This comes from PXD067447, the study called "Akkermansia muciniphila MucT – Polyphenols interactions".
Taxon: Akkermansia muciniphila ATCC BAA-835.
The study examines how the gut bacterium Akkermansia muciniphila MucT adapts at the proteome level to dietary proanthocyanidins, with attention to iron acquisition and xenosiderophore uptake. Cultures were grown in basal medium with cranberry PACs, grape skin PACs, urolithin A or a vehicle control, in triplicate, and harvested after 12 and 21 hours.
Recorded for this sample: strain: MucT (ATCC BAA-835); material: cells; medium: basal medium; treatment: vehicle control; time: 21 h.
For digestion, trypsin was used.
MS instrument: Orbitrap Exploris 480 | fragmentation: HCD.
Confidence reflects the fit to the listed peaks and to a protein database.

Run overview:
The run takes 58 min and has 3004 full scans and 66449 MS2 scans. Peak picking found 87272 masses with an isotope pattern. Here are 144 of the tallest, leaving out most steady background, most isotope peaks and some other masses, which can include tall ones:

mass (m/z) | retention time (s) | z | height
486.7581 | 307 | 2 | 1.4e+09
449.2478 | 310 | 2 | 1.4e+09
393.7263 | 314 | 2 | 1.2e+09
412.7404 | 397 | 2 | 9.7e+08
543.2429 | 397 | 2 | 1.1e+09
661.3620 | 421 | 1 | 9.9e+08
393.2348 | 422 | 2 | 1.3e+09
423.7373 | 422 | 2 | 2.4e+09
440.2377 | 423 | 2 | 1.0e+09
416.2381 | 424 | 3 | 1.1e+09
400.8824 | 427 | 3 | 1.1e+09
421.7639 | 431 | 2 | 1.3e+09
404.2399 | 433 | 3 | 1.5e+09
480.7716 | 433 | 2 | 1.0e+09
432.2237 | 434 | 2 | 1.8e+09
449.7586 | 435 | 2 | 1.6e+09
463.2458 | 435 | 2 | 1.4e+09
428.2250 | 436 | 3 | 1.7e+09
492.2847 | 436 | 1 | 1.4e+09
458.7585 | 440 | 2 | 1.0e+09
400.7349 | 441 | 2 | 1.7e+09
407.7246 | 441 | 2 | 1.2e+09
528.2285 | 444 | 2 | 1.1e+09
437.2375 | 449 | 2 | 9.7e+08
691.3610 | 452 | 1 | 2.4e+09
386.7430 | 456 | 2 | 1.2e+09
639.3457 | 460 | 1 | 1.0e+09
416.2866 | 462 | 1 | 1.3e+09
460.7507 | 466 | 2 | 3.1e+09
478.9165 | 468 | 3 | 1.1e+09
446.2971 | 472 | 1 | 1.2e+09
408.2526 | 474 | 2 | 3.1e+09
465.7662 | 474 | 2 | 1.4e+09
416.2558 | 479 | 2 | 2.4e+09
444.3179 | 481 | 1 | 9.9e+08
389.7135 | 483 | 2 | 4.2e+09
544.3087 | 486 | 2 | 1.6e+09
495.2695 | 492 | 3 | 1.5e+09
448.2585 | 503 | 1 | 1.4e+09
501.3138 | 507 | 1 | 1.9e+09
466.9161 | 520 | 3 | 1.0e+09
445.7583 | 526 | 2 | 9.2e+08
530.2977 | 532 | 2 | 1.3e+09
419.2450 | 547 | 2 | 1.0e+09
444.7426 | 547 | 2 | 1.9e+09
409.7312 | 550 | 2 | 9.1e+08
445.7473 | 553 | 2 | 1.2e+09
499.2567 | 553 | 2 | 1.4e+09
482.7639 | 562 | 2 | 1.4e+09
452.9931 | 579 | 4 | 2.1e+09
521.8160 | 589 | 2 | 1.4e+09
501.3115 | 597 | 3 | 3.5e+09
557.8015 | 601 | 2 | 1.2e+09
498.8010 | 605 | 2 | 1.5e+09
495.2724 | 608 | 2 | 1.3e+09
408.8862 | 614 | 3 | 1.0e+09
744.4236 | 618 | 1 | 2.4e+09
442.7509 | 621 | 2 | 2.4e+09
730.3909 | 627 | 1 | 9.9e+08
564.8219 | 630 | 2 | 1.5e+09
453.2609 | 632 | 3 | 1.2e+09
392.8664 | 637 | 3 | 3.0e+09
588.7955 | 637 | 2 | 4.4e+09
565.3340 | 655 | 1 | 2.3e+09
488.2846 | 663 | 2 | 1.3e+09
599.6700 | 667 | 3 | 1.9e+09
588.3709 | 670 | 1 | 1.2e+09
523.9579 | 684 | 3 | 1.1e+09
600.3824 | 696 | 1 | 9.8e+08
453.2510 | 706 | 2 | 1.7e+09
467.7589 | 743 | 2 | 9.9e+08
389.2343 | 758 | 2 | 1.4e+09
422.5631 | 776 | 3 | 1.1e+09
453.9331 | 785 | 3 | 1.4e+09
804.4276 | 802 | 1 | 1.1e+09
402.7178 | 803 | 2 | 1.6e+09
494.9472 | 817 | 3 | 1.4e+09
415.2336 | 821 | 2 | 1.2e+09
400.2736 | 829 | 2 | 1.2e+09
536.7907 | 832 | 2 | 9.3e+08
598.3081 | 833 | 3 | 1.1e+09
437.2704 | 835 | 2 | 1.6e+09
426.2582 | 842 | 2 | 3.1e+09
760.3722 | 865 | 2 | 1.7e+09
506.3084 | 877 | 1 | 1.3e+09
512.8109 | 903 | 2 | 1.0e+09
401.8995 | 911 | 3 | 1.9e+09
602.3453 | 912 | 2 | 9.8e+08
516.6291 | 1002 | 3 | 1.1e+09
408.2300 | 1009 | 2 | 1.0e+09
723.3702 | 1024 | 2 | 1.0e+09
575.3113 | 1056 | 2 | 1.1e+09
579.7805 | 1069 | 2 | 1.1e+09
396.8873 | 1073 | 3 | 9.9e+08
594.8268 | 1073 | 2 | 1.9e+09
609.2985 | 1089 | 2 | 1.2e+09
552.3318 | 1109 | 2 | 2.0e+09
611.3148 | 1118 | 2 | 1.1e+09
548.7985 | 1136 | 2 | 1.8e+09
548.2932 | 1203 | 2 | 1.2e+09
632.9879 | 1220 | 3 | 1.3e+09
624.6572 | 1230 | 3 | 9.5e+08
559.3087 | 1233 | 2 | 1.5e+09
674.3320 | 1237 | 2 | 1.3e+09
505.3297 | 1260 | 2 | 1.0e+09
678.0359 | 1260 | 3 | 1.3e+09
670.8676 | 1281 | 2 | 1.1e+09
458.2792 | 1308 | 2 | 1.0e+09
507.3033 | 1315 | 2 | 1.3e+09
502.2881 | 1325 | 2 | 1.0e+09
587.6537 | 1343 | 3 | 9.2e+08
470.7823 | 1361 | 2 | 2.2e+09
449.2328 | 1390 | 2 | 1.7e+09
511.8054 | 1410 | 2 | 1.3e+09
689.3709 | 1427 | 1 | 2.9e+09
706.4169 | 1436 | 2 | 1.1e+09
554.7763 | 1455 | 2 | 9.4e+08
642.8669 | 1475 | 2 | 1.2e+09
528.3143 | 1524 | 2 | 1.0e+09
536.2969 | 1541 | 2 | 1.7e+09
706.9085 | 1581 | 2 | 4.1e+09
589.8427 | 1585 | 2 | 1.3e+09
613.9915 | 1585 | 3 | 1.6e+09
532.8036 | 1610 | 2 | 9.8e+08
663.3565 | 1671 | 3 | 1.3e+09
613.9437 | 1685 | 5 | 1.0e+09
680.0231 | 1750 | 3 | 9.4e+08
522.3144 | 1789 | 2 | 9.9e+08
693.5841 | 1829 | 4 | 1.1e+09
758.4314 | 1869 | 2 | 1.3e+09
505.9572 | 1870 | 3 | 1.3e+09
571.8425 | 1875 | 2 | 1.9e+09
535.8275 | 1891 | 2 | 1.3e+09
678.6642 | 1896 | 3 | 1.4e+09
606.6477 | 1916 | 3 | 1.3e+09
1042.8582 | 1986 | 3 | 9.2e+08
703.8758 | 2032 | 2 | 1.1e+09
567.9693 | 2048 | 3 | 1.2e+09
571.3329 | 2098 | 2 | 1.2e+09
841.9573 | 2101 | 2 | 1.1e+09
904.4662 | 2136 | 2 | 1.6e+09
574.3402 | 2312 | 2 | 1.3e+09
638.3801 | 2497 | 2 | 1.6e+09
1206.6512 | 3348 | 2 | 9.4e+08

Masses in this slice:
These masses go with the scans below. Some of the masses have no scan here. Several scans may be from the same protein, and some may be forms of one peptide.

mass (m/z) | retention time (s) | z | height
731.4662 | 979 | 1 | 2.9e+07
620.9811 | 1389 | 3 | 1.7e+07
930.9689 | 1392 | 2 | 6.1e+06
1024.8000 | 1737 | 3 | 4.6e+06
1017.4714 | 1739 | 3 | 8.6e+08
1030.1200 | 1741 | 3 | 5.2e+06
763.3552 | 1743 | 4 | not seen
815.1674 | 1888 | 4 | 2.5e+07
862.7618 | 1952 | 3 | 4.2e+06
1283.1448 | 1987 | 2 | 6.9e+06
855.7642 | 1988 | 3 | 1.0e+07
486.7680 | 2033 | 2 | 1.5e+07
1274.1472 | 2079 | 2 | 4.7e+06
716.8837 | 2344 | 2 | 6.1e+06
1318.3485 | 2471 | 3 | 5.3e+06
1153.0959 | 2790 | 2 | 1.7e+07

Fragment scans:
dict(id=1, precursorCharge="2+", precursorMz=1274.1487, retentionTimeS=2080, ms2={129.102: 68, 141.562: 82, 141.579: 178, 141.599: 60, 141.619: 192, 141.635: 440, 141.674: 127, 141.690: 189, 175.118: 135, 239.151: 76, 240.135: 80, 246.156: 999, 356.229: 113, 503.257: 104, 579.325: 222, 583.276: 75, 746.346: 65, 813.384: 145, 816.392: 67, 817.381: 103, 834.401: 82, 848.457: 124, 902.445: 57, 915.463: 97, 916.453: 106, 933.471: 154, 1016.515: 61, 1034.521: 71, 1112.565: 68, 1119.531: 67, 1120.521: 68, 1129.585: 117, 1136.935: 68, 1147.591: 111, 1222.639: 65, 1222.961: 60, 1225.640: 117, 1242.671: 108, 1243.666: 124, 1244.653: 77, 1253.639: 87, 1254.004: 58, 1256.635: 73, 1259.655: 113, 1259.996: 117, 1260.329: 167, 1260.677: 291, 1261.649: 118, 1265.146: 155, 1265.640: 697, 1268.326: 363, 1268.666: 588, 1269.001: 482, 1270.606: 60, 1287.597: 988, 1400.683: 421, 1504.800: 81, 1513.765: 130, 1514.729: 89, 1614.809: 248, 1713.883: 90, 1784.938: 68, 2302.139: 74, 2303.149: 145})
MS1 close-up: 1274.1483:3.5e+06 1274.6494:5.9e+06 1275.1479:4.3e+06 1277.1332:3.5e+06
Interpreted peaks:
175.118,y1 +R
579.325,y4 +LYQ
1287.597,y12
1400.683,y13 +L
1513.765,y14 +I
1614.809,y15 +T
1713.883,y16 +V
1784.938,y17 +A
356.229,b3 +QKV
834.401,b7
933.471,b8 +V
1034.521,b9 +T
1147.591,b10 +I
1260.677,b11 +L
239.151,b2-H2O
240.135,b2-NH3
583.276,b5-NH3
746.346,b6-NH3
816.392,b7-H2O
817.381,b7-NH3
915.463,b8-H2O
916.453,b8-NH3
1016.515,b9-H2O
1129.585,b10-H2O
1242.671,b11-H2O
1243.666,b11-NH3
1265.146,prec-H2O^2
1265.640,prec-NH3^2
Possible peptides:
#1 QKVEDYAVTILPAGGN(-17.03)DVDLYQR (doubtful, 35%)
#2 anything else (leaning, 65%)
From: Type II and III secretion system protein (Amuc_1098, B2UR39), if the peptide is right

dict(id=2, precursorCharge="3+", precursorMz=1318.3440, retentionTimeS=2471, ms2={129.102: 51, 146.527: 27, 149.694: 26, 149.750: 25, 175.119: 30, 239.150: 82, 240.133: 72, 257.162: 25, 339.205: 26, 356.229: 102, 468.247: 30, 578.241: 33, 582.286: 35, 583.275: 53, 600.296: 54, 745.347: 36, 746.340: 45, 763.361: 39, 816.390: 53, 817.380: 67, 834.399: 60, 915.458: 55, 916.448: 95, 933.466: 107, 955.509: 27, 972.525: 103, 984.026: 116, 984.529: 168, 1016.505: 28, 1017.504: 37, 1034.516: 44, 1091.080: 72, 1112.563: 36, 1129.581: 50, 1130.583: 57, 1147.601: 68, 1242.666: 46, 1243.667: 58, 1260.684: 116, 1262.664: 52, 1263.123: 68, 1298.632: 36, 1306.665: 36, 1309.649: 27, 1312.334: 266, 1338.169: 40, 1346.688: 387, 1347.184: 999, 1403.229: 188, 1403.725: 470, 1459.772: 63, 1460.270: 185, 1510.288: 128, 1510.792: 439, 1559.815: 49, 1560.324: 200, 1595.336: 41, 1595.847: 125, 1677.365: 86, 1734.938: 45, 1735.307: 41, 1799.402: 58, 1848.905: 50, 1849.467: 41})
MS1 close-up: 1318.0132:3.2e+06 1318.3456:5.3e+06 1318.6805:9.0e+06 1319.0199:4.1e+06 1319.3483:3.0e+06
Interpreted peaks:
175.119,y1 +R
972.525,y9
984.026,y17^2
1091.080,y19^2 +VD
1263.123,y23^2
1298.632,y24^2 +A
1347.184,y25^2 +P
1403.725,y26^2 +L
1460.270,y27^2 +I
1510.792,y28^2 +T
1560.324,y29^2 +V
1595.847,y30^2 +A
1677.365,y31^2 +Y
1799.402,y33^2 +ED
1848.905,y34^2 +V
257.162,b2 +QK
356.229,b3 +V
600.296,b5 +ED
763.361,b6 +Y
834.399,b7 +A
933.466,b8 +V
1034.516,b9 +T
1147.601,b10 +I
1260.684,b11 +L
955.509,y9-NH3
1338.169,y25-H2O^2
239.150,b2-H2O
240.133,b2-NH3
339.205,b3-NH3
468.247,b4-NH3
582.286,b5-H2O
583.275,b5-NH3
745.347,b6-H2O
746.340,b6-NH3
816.390,b7-H2O
817.380,b7-NH3
915.458,b8-H2O
916.448,b8-NH3
1016.505,b9-H2O
1017.504,b9-NH3
1129.581,b10-H2O
1130.583,b10-NH3
1242.666,b11-H2O
1243.667,b11-NH3
1312.334,prec-H2O^3
984.529,y17^2 M+1
Possible peptides:
#1 QKVEDYAVTILPAGGN(+0.98)DVDLYQRTFSVPPGFQSALR (leaning, 75%)
#2 anything else (doubtful, 25%)
From: Type II and III secretion system protein (Amuc_1098, B2UR39), if the peptide is right

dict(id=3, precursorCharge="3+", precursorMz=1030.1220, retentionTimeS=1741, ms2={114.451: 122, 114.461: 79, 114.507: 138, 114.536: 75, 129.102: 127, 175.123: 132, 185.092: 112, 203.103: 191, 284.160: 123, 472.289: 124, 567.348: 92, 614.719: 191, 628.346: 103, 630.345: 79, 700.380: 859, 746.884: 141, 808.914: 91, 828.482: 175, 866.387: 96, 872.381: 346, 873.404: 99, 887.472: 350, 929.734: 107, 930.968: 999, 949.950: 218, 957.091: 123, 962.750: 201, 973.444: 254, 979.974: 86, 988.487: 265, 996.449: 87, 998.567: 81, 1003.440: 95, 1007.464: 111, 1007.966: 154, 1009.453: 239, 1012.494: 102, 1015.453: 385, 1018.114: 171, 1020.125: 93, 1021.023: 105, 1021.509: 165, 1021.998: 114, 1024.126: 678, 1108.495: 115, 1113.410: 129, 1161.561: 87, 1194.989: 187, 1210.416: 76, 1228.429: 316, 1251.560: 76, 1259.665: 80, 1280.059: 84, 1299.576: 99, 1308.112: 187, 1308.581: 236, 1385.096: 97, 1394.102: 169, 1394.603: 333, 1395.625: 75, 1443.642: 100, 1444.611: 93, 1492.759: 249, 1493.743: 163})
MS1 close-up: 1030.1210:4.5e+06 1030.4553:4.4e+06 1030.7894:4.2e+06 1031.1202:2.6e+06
Interpreted peaks:
472.289,y4
700.380,y6 +PM
828.482,y7 +K
998.567,y9 +GL
1259.665,y12 +SSS
630.345,y12^2
808.914,y17^2
930.968,y19^2 +PF
988.487,y20^2 +D
1108.495,y22^2 +SD(+37.95)
1394.102,y29^2
929.734,y29^3
1443.642,y30^2 +V
203.103,b2 +TT
873.404,b10
1113.410,b12 +SD(+37.95)
1228.429,b13 +D
1194.989,b26^2
979.974,y20-NH3^2
1299.576,y27-NH3^2
1385.096,y29-H2O^2
185.092,b2-H2O
284.160,b3-H2O
1210.416,b13-H2O
1024.126,prec-H2O^3
1394.603,y29^2 M+1
Possible peptides:
#1 TTVGDGGGEVSDDPFGGGGESSSGLKPMPSIR with a calcium ion in place of two protons (+37.947 Da) (unlocalised) (tentative, 40%)
#2 anything else (tentative, 60%)
From: Type II and III secretion system protein (Amuc_1098, B2UR39), if the peptide is right

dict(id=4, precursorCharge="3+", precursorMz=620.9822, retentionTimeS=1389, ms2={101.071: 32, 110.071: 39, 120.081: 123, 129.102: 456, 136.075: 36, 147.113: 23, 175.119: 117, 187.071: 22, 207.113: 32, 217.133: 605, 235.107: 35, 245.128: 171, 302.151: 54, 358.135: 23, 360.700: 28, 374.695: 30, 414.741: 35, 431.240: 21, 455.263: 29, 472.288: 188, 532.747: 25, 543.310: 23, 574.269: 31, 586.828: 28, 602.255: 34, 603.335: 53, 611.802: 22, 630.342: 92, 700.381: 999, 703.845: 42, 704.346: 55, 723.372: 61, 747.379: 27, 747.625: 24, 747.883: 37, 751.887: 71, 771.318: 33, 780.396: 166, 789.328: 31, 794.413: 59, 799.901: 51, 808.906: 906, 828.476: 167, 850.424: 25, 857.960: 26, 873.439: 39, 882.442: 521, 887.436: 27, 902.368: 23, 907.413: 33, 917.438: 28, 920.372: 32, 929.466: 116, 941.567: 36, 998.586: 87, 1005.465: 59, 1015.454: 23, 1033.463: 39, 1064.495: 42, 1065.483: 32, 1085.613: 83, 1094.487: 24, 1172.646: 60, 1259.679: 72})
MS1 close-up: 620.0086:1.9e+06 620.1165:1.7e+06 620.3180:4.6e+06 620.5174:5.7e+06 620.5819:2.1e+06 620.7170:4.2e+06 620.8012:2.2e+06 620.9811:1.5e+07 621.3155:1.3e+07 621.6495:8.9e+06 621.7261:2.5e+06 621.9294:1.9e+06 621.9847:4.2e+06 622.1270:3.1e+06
Interpreted peaks:
175.119,y1 +R
472.288,y4 +PSI
603.335,y5 +M
700.381,y6 +P
828.476,y7 +K
414.741,y7^2
941.567,y8 +L
998.586,y9 +G
1085.613,y10 +S
543.310,y10^2
1172.646,y11 +S
586.828,y11^2
1259.679,y12 +S
630.342,y12^2
723.372,y14^2 +GE
751.887,y15^2 +G
780.396,y16^2 +G
808.906,y17^2 +G
882.442,y18^2 +F
245.128,b2 +PF
302.151,b3 +G
602.255,b7
920.372,b11
1033.463,b12 +L
455.263,y4-NH3
799.901,y17-H2O^2
873.439,y18-H2O^2
902.368,b11-H2O
1015.454,b12-H2O
217.133,a2
1005.465,a12
187.071,internal-GE
120.081,Imm-F
Possible peptides:
#1 PFGGGGESSSGLKPMPSIR (confident, 99%)
From: Type II and III secretion system protein (Amuc_1098, B2UR39)

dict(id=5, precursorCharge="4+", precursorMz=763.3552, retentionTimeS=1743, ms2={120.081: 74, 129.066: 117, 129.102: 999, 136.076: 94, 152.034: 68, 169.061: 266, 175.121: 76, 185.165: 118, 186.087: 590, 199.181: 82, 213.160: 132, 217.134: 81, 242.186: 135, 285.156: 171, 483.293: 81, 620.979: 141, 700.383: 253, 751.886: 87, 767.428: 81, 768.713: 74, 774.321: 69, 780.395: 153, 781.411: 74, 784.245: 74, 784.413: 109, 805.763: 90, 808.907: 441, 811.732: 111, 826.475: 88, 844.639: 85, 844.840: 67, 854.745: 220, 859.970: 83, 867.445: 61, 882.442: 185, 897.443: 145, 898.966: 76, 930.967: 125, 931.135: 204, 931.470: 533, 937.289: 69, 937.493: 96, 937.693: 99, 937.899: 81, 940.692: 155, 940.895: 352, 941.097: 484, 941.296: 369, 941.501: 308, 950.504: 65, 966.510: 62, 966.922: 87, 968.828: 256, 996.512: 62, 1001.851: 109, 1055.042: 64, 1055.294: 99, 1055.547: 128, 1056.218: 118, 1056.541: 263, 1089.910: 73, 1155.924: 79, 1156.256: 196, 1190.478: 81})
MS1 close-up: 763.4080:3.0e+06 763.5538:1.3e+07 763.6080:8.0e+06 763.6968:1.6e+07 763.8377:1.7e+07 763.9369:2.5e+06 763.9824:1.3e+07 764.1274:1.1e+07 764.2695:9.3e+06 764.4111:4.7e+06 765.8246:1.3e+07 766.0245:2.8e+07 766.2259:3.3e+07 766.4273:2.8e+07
Relative to scan 4, this peptide measures about 1189.47 Da heavier. Recurring here: scan 4's y1, y6, y15^2, y16^2, y17^2 and y18^2.
Interpreted peaks:
175.121,y1 +R
700.383,y6
751.886,y15^2
780.395,y16^2 +G
808.907,y17^2 +G
882.442,y18^2 +F
930.967,y19^2 +P
620.979,y19^3
774.321,b9
1190.478,b13
120.081,Imm-F
Possible peptides:
#1 TTVGDGGGEVSDDPFGGGGESSSGLKPMPSIR (leaning, 75%)
#2 TTVGDGGGDVSEDPFGGGGESSSGLKPMPSIR (doubtful, 15%)
From: Type II and III secretion system protein (Amuc_1098, B2UR39), if the peptide is right

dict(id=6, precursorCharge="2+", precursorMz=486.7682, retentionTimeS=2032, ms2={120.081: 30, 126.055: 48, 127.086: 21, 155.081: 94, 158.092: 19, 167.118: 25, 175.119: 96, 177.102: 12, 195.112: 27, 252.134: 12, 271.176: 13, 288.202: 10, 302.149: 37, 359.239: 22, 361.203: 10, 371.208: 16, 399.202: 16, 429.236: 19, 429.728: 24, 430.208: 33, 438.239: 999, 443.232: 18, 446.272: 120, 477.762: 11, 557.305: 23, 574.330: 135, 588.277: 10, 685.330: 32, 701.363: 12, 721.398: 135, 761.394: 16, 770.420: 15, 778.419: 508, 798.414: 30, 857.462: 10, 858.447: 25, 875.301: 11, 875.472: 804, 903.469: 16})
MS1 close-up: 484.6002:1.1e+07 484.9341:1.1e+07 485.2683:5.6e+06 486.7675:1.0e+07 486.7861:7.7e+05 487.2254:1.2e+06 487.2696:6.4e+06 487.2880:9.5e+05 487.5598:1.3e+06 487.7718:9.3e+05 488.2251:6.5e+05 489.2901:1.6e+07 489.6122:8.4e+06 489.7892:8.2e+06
Interpreted peaks:
175.119,y1 +R
288.202,y2 +L
359.239,y3 +A
446.272,y4 +S
574.330,y5 +Q
721.398,y6 +F
361.203,y6^2
778.419,y7 +G
875.472,y8 +P
438.239,y8^2
195.112,b2 +PP
252.134,b3 +G
399.202,b4 +F
685.330,b7 +QSA
798.414,b8 +L
158.092,y1-NH3
271.176,y2-NH3
557.305,y5-NH3
761.394,y7-NH3
857.462,y8-H2O
858.447,y8-NH3
429.236,y8-H2O^2
429.728,y8-NH3^2
177.102,b2-H2O
167.118,a2
371.208,a4
770.420,a8
477.762,prec-H2O^2
127.086,internal-PG-CO
155.081,internal-PG
302.149,internal-PGF
430.208,internal-PGFQ
588.277,internal-PGFQSA
120.081,Imm-F
Possible peptides:
#1 PPGFQSALR (confident, 99%)
From: Type II and III secretion system protein (Amuc_1098, B2UR39)

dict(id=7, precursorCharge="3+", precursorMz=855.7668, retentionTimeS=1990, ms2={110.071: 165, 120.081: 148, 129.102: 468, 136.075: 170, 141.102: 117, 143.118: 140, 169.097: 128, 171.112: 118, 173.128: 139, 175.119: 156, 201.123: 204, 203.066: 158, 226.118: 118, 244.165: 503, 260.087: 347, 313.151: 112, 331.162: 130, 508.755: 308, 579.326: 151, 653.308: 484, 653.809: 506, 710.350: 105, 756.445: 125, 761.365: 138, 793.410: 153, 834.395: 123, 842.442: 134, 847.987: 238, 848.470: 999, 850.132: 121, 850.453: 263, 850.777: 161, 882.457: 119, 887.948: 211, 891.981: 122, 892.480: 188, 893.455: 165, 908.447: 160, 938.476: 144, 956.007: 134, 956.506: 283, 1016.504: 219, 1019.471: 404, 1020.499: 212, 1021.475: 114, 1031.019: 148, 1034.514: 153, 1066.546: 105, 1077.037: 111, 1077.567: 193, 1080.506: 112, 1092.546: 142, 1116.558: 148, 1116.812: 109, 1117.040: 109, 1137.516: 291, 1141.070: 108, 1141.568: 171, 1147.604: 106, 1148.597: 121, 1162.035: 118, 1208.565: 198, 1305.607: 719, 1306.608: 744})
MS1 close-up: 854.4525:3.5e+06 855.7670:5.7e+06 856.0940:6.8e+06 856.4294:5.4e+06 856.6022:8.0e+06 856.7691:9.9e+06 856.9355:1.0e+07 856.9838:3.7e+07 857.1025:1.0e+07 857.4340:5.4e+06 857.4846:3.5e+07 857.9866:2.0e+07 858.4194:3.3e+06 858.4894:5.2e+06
Interpreted peaks:
175.119,y1 +R
579.326,y4 +LYQ
908.447,y7 +DVD
1080.506,y9 +GN(+0.98)
1137.516,y10 +G
1208.565,y11 +A
1305.607,y12 +P
653.308,y12^2
834.395,b7
1034.514,b9 +VT
1147.604,b10 +I
893.455,y17-NH3^2
120.081,b2-H2O^2
1016.504,b9-H2O
508.755,b9-H2O^2
226.118,internal-PAG
136.075,Imm-Y
653.809,y12^2 M+1
1306.608,y12 M+1
Possible peptides:
#1 QKVEDYAVTILPAGGN(+0.98)DVDLYQR (fairly confident, 95%)
From: Type II and III secretion system protein (Amuc_1098, B2UR39)

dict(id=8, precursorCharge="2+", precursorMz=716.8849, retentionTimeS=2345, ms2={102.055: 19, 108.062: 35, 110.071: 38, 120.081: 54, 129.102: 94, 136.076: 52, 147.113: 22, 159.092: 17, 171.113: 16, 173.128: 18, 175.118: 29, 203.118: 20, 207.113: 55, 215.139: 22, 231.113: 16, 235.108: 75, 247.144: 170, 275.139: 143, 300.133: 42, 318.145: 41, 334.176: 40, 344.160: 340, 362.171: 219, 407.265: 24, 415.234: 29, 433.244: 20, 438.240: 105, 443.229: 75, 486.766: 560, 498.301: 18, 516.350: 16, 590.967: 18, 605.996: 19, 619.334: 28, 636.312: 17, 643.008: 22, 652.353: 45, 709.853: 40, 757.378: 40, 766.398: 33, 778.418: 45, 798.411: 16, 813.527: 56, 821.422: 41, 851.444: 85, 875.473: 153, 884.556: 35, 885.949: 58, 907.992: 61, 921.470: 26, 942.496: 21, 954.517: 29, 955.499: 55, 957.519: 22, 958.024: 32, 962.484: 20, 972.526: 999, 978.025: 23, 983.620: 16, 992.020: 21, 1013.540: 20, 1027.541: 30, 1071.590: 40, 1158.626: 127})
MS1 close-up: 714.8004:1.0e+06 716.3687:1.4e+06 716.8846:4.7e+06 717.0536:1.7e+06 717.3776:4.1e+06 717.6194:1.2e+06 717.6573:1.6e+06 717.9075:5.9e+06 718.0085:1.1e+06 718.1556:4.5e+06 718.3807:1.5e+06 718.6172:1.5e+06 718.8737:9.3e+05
Compared with scan 6, this peptide measures about 460.23 Da heavier. The peaks in common include that scan's y1, y7, y8 and y8^2.
Interpreted peaks:
175.118,y1 +R
778.418,y7
875.473,y8 +P
438.240,y8^2
972.526,y9 +P
486.766,y9^2
1071.590,y10 +V
1158.626,y11 +S
275.139,b2 +(+26.02)-TF
362.171,b3 +S
954.517,y9-H2O
955.499,y9-NH3
344.160,b3-H2O
443.229,b4-H2O
247.144,a2
334.176,a3
207.113,internal-FS-CO
235.108,internal-FS
120.081,Imm-F
Possible peptides:
#1 (+26.02)-TFSVPPGFQSALR (leaning, 75%)
#2 anything else (doubtful, 25%)
From: Type II and III secretion system protein (Amuc_1098, B2UR39), if the peptide is right

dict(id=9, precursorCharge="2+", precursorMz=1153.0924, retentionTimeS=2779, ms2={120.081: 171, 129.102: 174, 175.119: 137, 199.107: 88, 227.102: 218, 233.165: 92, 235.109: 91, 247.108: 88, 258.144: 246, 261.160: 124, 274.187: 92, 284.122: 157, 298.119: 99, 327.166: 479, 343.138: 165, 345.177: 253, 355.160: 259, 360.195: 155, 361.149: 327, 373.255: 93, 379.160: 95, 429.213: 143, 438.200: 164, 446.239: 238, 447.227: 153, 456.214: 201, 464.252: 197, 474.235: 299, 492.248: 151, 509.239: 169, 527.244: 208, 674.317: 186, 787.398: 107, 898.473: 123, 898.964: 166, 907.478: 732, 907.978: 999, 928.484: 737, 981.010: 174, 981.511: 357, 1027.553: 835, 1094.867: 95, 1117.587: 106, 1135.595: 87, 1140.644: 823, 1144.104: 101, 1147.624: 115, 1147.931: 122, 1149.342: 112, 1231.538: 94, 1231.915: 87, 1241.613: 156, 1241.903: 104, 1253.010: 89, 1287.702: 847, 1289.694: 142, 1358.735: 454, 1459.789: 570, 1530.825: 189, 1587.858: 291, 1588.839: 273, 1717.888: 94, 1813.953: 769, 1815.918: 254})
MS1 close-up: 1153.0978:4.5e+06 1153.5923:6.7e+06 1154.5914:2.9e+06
Interpreted peaks:
175.119,y1 +R
274.187,y2 +V
373.255,y3 +V
928.484,y9
1027.553,y10 +V
1140.644,y11 +L
1287.702,y12 +F
1358.735,y13 +A
1459.789,y14 +T
1530.825,y15 +A
1587.858,y16 +G
1813.953,y18 +PE
907.478,y18^2
981.010,y19^2 +F
258.144,b3 +SGI
345.177,b4 +S
492.248,b5 +F
898.473,y18-H2O^2
898.964,y18-NH3^2
327.166,b4-H2O
474.235,b5-H2O
464.252,a5
199.107,internal-PE-CO
227.102,internal-PE
233.165,internal-FL-CO
235.109,internal-SF
261.160,internal-FL
284.122,internal-PEG
355.160,internal-PEGA
527.244,internal-PEGATA
120.081,Imm-F
907.978,y18^2 M+1
981.511,y19^2 M+1
Possible peptides:
#1 SGISFPEGATAFLVNGN(-17.03)SSLVVR (doubtful, 35%)
#2 SGISFPEGATAFLVN(-17.03)GNSSLVVR (doubtful, 35%)
#3 anything else (doubtful, 30%)
From: Type II and III secretion system protein (Amuc_1098, B2UR39), if the peptide is right

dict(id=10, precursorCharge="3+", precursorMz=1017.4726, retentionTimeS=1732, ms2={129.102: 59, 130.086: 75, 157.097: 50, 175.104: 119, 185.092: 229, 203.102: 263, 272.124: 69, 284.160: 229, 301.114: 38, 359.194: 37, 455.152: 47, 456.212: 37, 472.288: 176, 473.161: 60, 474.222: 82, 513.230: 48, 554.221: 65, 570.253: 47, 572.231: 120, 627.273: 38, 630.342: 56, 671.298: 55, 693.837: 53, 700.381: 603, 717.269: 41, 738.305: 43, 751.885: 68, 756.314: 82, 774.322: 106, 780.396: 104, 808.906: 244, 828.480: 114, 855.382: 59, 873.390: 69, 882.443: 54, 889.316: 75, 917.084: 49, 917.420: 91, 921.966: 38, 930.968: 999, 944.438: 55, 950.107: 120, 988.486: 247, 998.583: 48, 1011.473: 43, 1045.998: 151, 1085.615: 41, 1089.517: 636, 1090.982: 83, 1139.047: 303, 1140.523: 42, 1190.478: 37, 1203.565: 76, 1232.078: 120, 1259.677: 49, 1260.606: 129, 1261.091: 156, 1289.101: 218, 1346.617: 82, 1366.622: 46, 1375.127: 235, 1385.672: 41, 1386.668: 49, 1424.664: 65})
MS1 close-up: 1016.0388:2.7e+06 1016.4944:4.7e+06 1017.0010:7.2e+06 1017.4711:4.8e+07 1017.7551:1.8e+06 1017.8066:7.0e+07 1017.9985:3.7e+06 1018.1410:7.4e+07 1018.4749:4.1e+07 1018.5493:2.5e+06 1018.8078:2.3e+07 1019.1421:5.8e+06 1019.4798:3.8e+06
Compared with scan 4, this peptide measures about 1189.47 Da heavier. Recurring here: scan 4's y9, y10, y12, y12^2, y15^2, y16^2, y17^2 and y18^2.
Interpreted peaks:
472.288,y4
700.381,y6 +PM
828.480,y7 +K
998.583,y9 +GL
1085.615,y10 +S
1259.677,y12 +SS
630.342,y12^2
751.885,y15^2 +GGE
780.396,y16^2 +G
808.906,y17^2 +G
882.443,y18^2 +F
930.968,y19^2 +P
988.486,y20^2 +D
1045.998,y21^2 +D
1089.517,y22^2 +S
1139.047,y23^2 +V
1203.565,y24^2 +E
1232.078,y25^2 +G
1289.101,y27^2 +GG
1346.617,y28^2 +D
1375.127,y29^2 +G
917.084,y29^3
1424.664,y30^2 +V
950.107,y30^3
203.102,b2 +TT
359.194,b4 +VG
474.222,b5 +D
774.322,b9
873.390,b10 +V
1190.478,b13 +SDD
921.966,y19-H2O^2
1366.622,y29-NH3^2
185.092,b2-H2O
284.160,b3-H2O
456.212,b5-H2O
513.230,b6-H2O
570.253,b7-H2O
627.273,b8-H2O
756.314,b9-H2O
855.382,b10-H2O
1011.473,prec-H2O^3
129.102,internal-VG-CO
157.097,internal-VG
272.124,internal-VGD
301.114,internal-GGGE
917.420,y29^3 M+1
Possible peptides:
#1 TTVGDGGGEVSDDPFGGGGESSSGLKPMPSIR (confident, 99%)
From: Type II and III secretion system protein (Amuc_1098, B2UR39)

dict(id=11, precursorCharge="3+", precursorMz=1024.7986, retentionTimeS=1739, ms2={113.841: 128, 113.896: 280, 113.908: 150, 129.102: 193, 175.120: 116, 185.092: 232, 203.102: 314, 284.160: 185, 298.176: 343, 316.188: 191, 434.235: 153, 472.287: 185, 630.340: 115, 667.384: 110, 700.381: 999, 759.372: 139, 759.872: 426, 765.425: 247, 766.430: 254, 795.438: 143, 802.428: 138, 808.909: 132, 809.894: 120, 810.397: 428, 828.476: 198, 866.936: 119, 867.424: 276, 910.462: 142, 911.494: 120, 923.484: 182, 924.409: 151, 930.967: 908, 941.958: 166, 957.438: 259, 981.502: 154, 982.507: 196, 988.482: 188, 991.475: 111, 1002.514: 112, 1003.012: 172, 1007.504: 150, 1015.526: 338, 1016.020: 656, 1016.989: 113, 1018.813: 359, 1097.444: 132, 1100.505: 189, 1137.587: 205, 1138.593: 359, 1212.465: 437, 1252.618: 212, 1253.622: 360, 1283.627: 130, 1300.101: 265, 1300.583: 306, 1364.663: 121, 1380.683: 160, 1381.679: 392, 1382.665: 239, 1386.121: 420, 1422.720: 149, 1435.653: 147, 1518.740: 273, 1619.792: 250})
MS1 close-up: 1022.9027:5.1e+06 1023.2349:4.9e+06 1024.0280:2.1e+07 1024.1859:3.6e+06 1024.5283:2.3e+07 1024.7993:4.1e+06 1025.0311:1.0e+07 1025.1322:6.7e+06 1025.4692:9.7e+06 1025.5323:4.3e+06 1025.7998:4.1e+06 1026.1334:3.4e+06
Interpreted peaks:
175.120,y1 +R
472.287,y4 +PSI
700.381,y6 +PM
828.476,y7 +K
630.340,y12^2
808.909,y17^2
930.967,y19^2 +PF
988.482,y20^2 +D
1100.505,y22^2 +SD(+21.98)
1300.101,y27^2
1386.121,y29^2 +GD
924.409,y29^3
1435.653,y30^2 +V
957.438,y30^3
203.102,b2 +TT
1097.444,b12
1212.465,b13 +D
185.092,b2-H2O
284.160,b3-H2O
298.176,internal-PSI
Possible peptides:
#1 TTVGDGGGEVSDDPFGGGGESSSGLKPMPSIR, carrying a sodium ion in place of a proton (+21.982 Da) at an undetermined site (tentative, 40%)
#2 anything else (tentative, 60%)
From: Type II and III secretion system protein (Amuc_1098, B2UR39), if the peptide is right

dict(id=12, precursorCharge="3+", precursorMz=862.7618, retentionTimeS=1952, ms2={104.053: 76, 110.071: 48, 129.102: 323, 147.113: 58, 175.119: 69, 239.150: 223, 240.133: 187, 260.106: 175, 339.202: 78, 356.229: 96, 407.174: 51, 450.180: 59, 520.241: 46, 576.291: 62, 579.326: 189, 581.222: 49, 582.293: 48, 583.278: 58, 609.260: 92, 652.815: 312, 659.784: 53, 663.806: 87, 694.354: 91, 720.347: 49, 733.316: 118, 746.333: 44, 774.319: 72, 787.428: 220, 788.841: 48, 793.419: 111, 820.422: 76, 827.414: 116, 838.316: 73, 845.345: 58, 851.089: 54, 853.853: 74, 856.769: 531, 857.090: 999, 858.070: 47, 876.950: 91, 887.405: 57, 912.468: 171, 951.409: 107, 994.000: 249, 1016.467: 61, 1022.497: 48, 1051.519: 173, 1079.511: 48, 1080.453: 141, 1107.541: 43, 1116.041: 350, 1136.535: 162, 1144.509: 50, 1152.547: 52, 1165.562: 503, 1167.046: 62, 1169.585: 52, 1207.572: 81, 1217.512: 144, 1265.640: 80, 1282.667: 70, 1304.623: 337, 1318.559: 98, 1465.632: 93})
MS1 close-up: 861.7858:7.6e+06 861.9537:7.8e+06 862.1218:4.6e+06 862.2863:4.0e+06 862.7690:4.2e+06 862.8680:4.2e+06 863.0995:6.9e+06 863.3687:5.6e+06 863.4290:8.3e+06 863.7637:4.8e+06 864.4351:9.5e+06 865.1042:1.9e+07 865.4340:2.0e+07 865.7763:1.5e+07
Interpreted peaks: none made
Possible peptides: none found

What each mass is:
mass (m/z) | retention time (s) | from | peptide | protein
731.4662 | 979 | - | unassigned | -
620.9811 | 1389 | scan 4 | PFGGGGESSSGLKPMPSIR | Type II and III secretion system protein (B2UR39)
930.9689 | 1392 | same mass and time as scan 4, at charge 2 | PFGGGGESSSGLKPMPSIR | Type II and III secretion system protein (B2UR39)
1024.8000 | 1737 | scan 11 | TTVGDGGGEVSDDPFGGGGESSSGLKPMPSIR + a sodium ion in place of a proton (+21.982 Da) (site open) (only a guess) | Type II and III secretion system protein (B2UR39), if the peptide is right
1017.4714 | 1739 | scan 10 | TTVGDGGGEVSDDPFGGGGESSSGLKPMPSIR | Type II and III secretion system protein (B2UR39)
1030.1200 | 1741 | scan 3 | TTVGDGGGEVSDDPFGGGGESSSGLKPMPSIR and a calcium ion in place of two protons (+37.947 Da), position not fixed by the fragments (only a guess) | Type II and III secretion system protein (B2UR39), if the peptide is right
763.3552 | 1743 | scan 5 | TTVGDGGGEVSDDPFGGGGESSSGLKPMPSIR (uncertain) | Type II and III secretion system protein (B2UR39), if the peptide is right
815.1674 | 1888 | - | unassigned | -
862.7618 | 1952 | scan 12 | unassigned | -
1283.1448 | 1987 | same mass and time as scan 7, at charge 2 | QKVEDYAVTILPAGGN(+0.98)DVDLYQR | Type II and III secretion system protein (B2UR39)
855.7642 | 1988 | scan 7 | QKVEDYAVTILPAGGN(+0.98)DVDLYQR | Type II and III secretion system protein (B2UR39)
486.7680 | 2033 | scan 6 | PPGFQSALR | Type II and III secretion system protein (B2UR39)
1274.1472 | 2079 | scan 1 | QKVEDYAVTILPAGGN(-17.03)DVDLYQR (only a guess) | Type II and III secretion system protein (B2UR39), if the peptide is right
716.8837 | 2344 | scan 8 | (+26.02)-TFSVPPGFQSALR (uncertain) | Type II and III secretion system protein (B2UR39), if the peptide is right
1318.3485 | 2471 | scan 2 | QKVEDYAVTILPAGGN(+0.98)DVDLYQRTFSVPPGFQSALR (uncertain) | Type II and III secretion system protein (B2UR39), if the peptide is right
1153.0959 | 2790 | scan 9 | SGISFPEGATAFLVNGN(-17.03)SSLVVR (only a guess) | Type II and III secretion system protein (B2UR39), if the peptide is right

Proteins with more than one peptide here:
- Scans 4, 6, 7 and 10: 4 peptides of Type II and III secretion system protein (Amuc_1098, B2UR39). These scans cover residues 402-424 and 429-469 of its 907 residues. Scans 1, 2, 3, 5, 8, 9 and 11 may belong here too.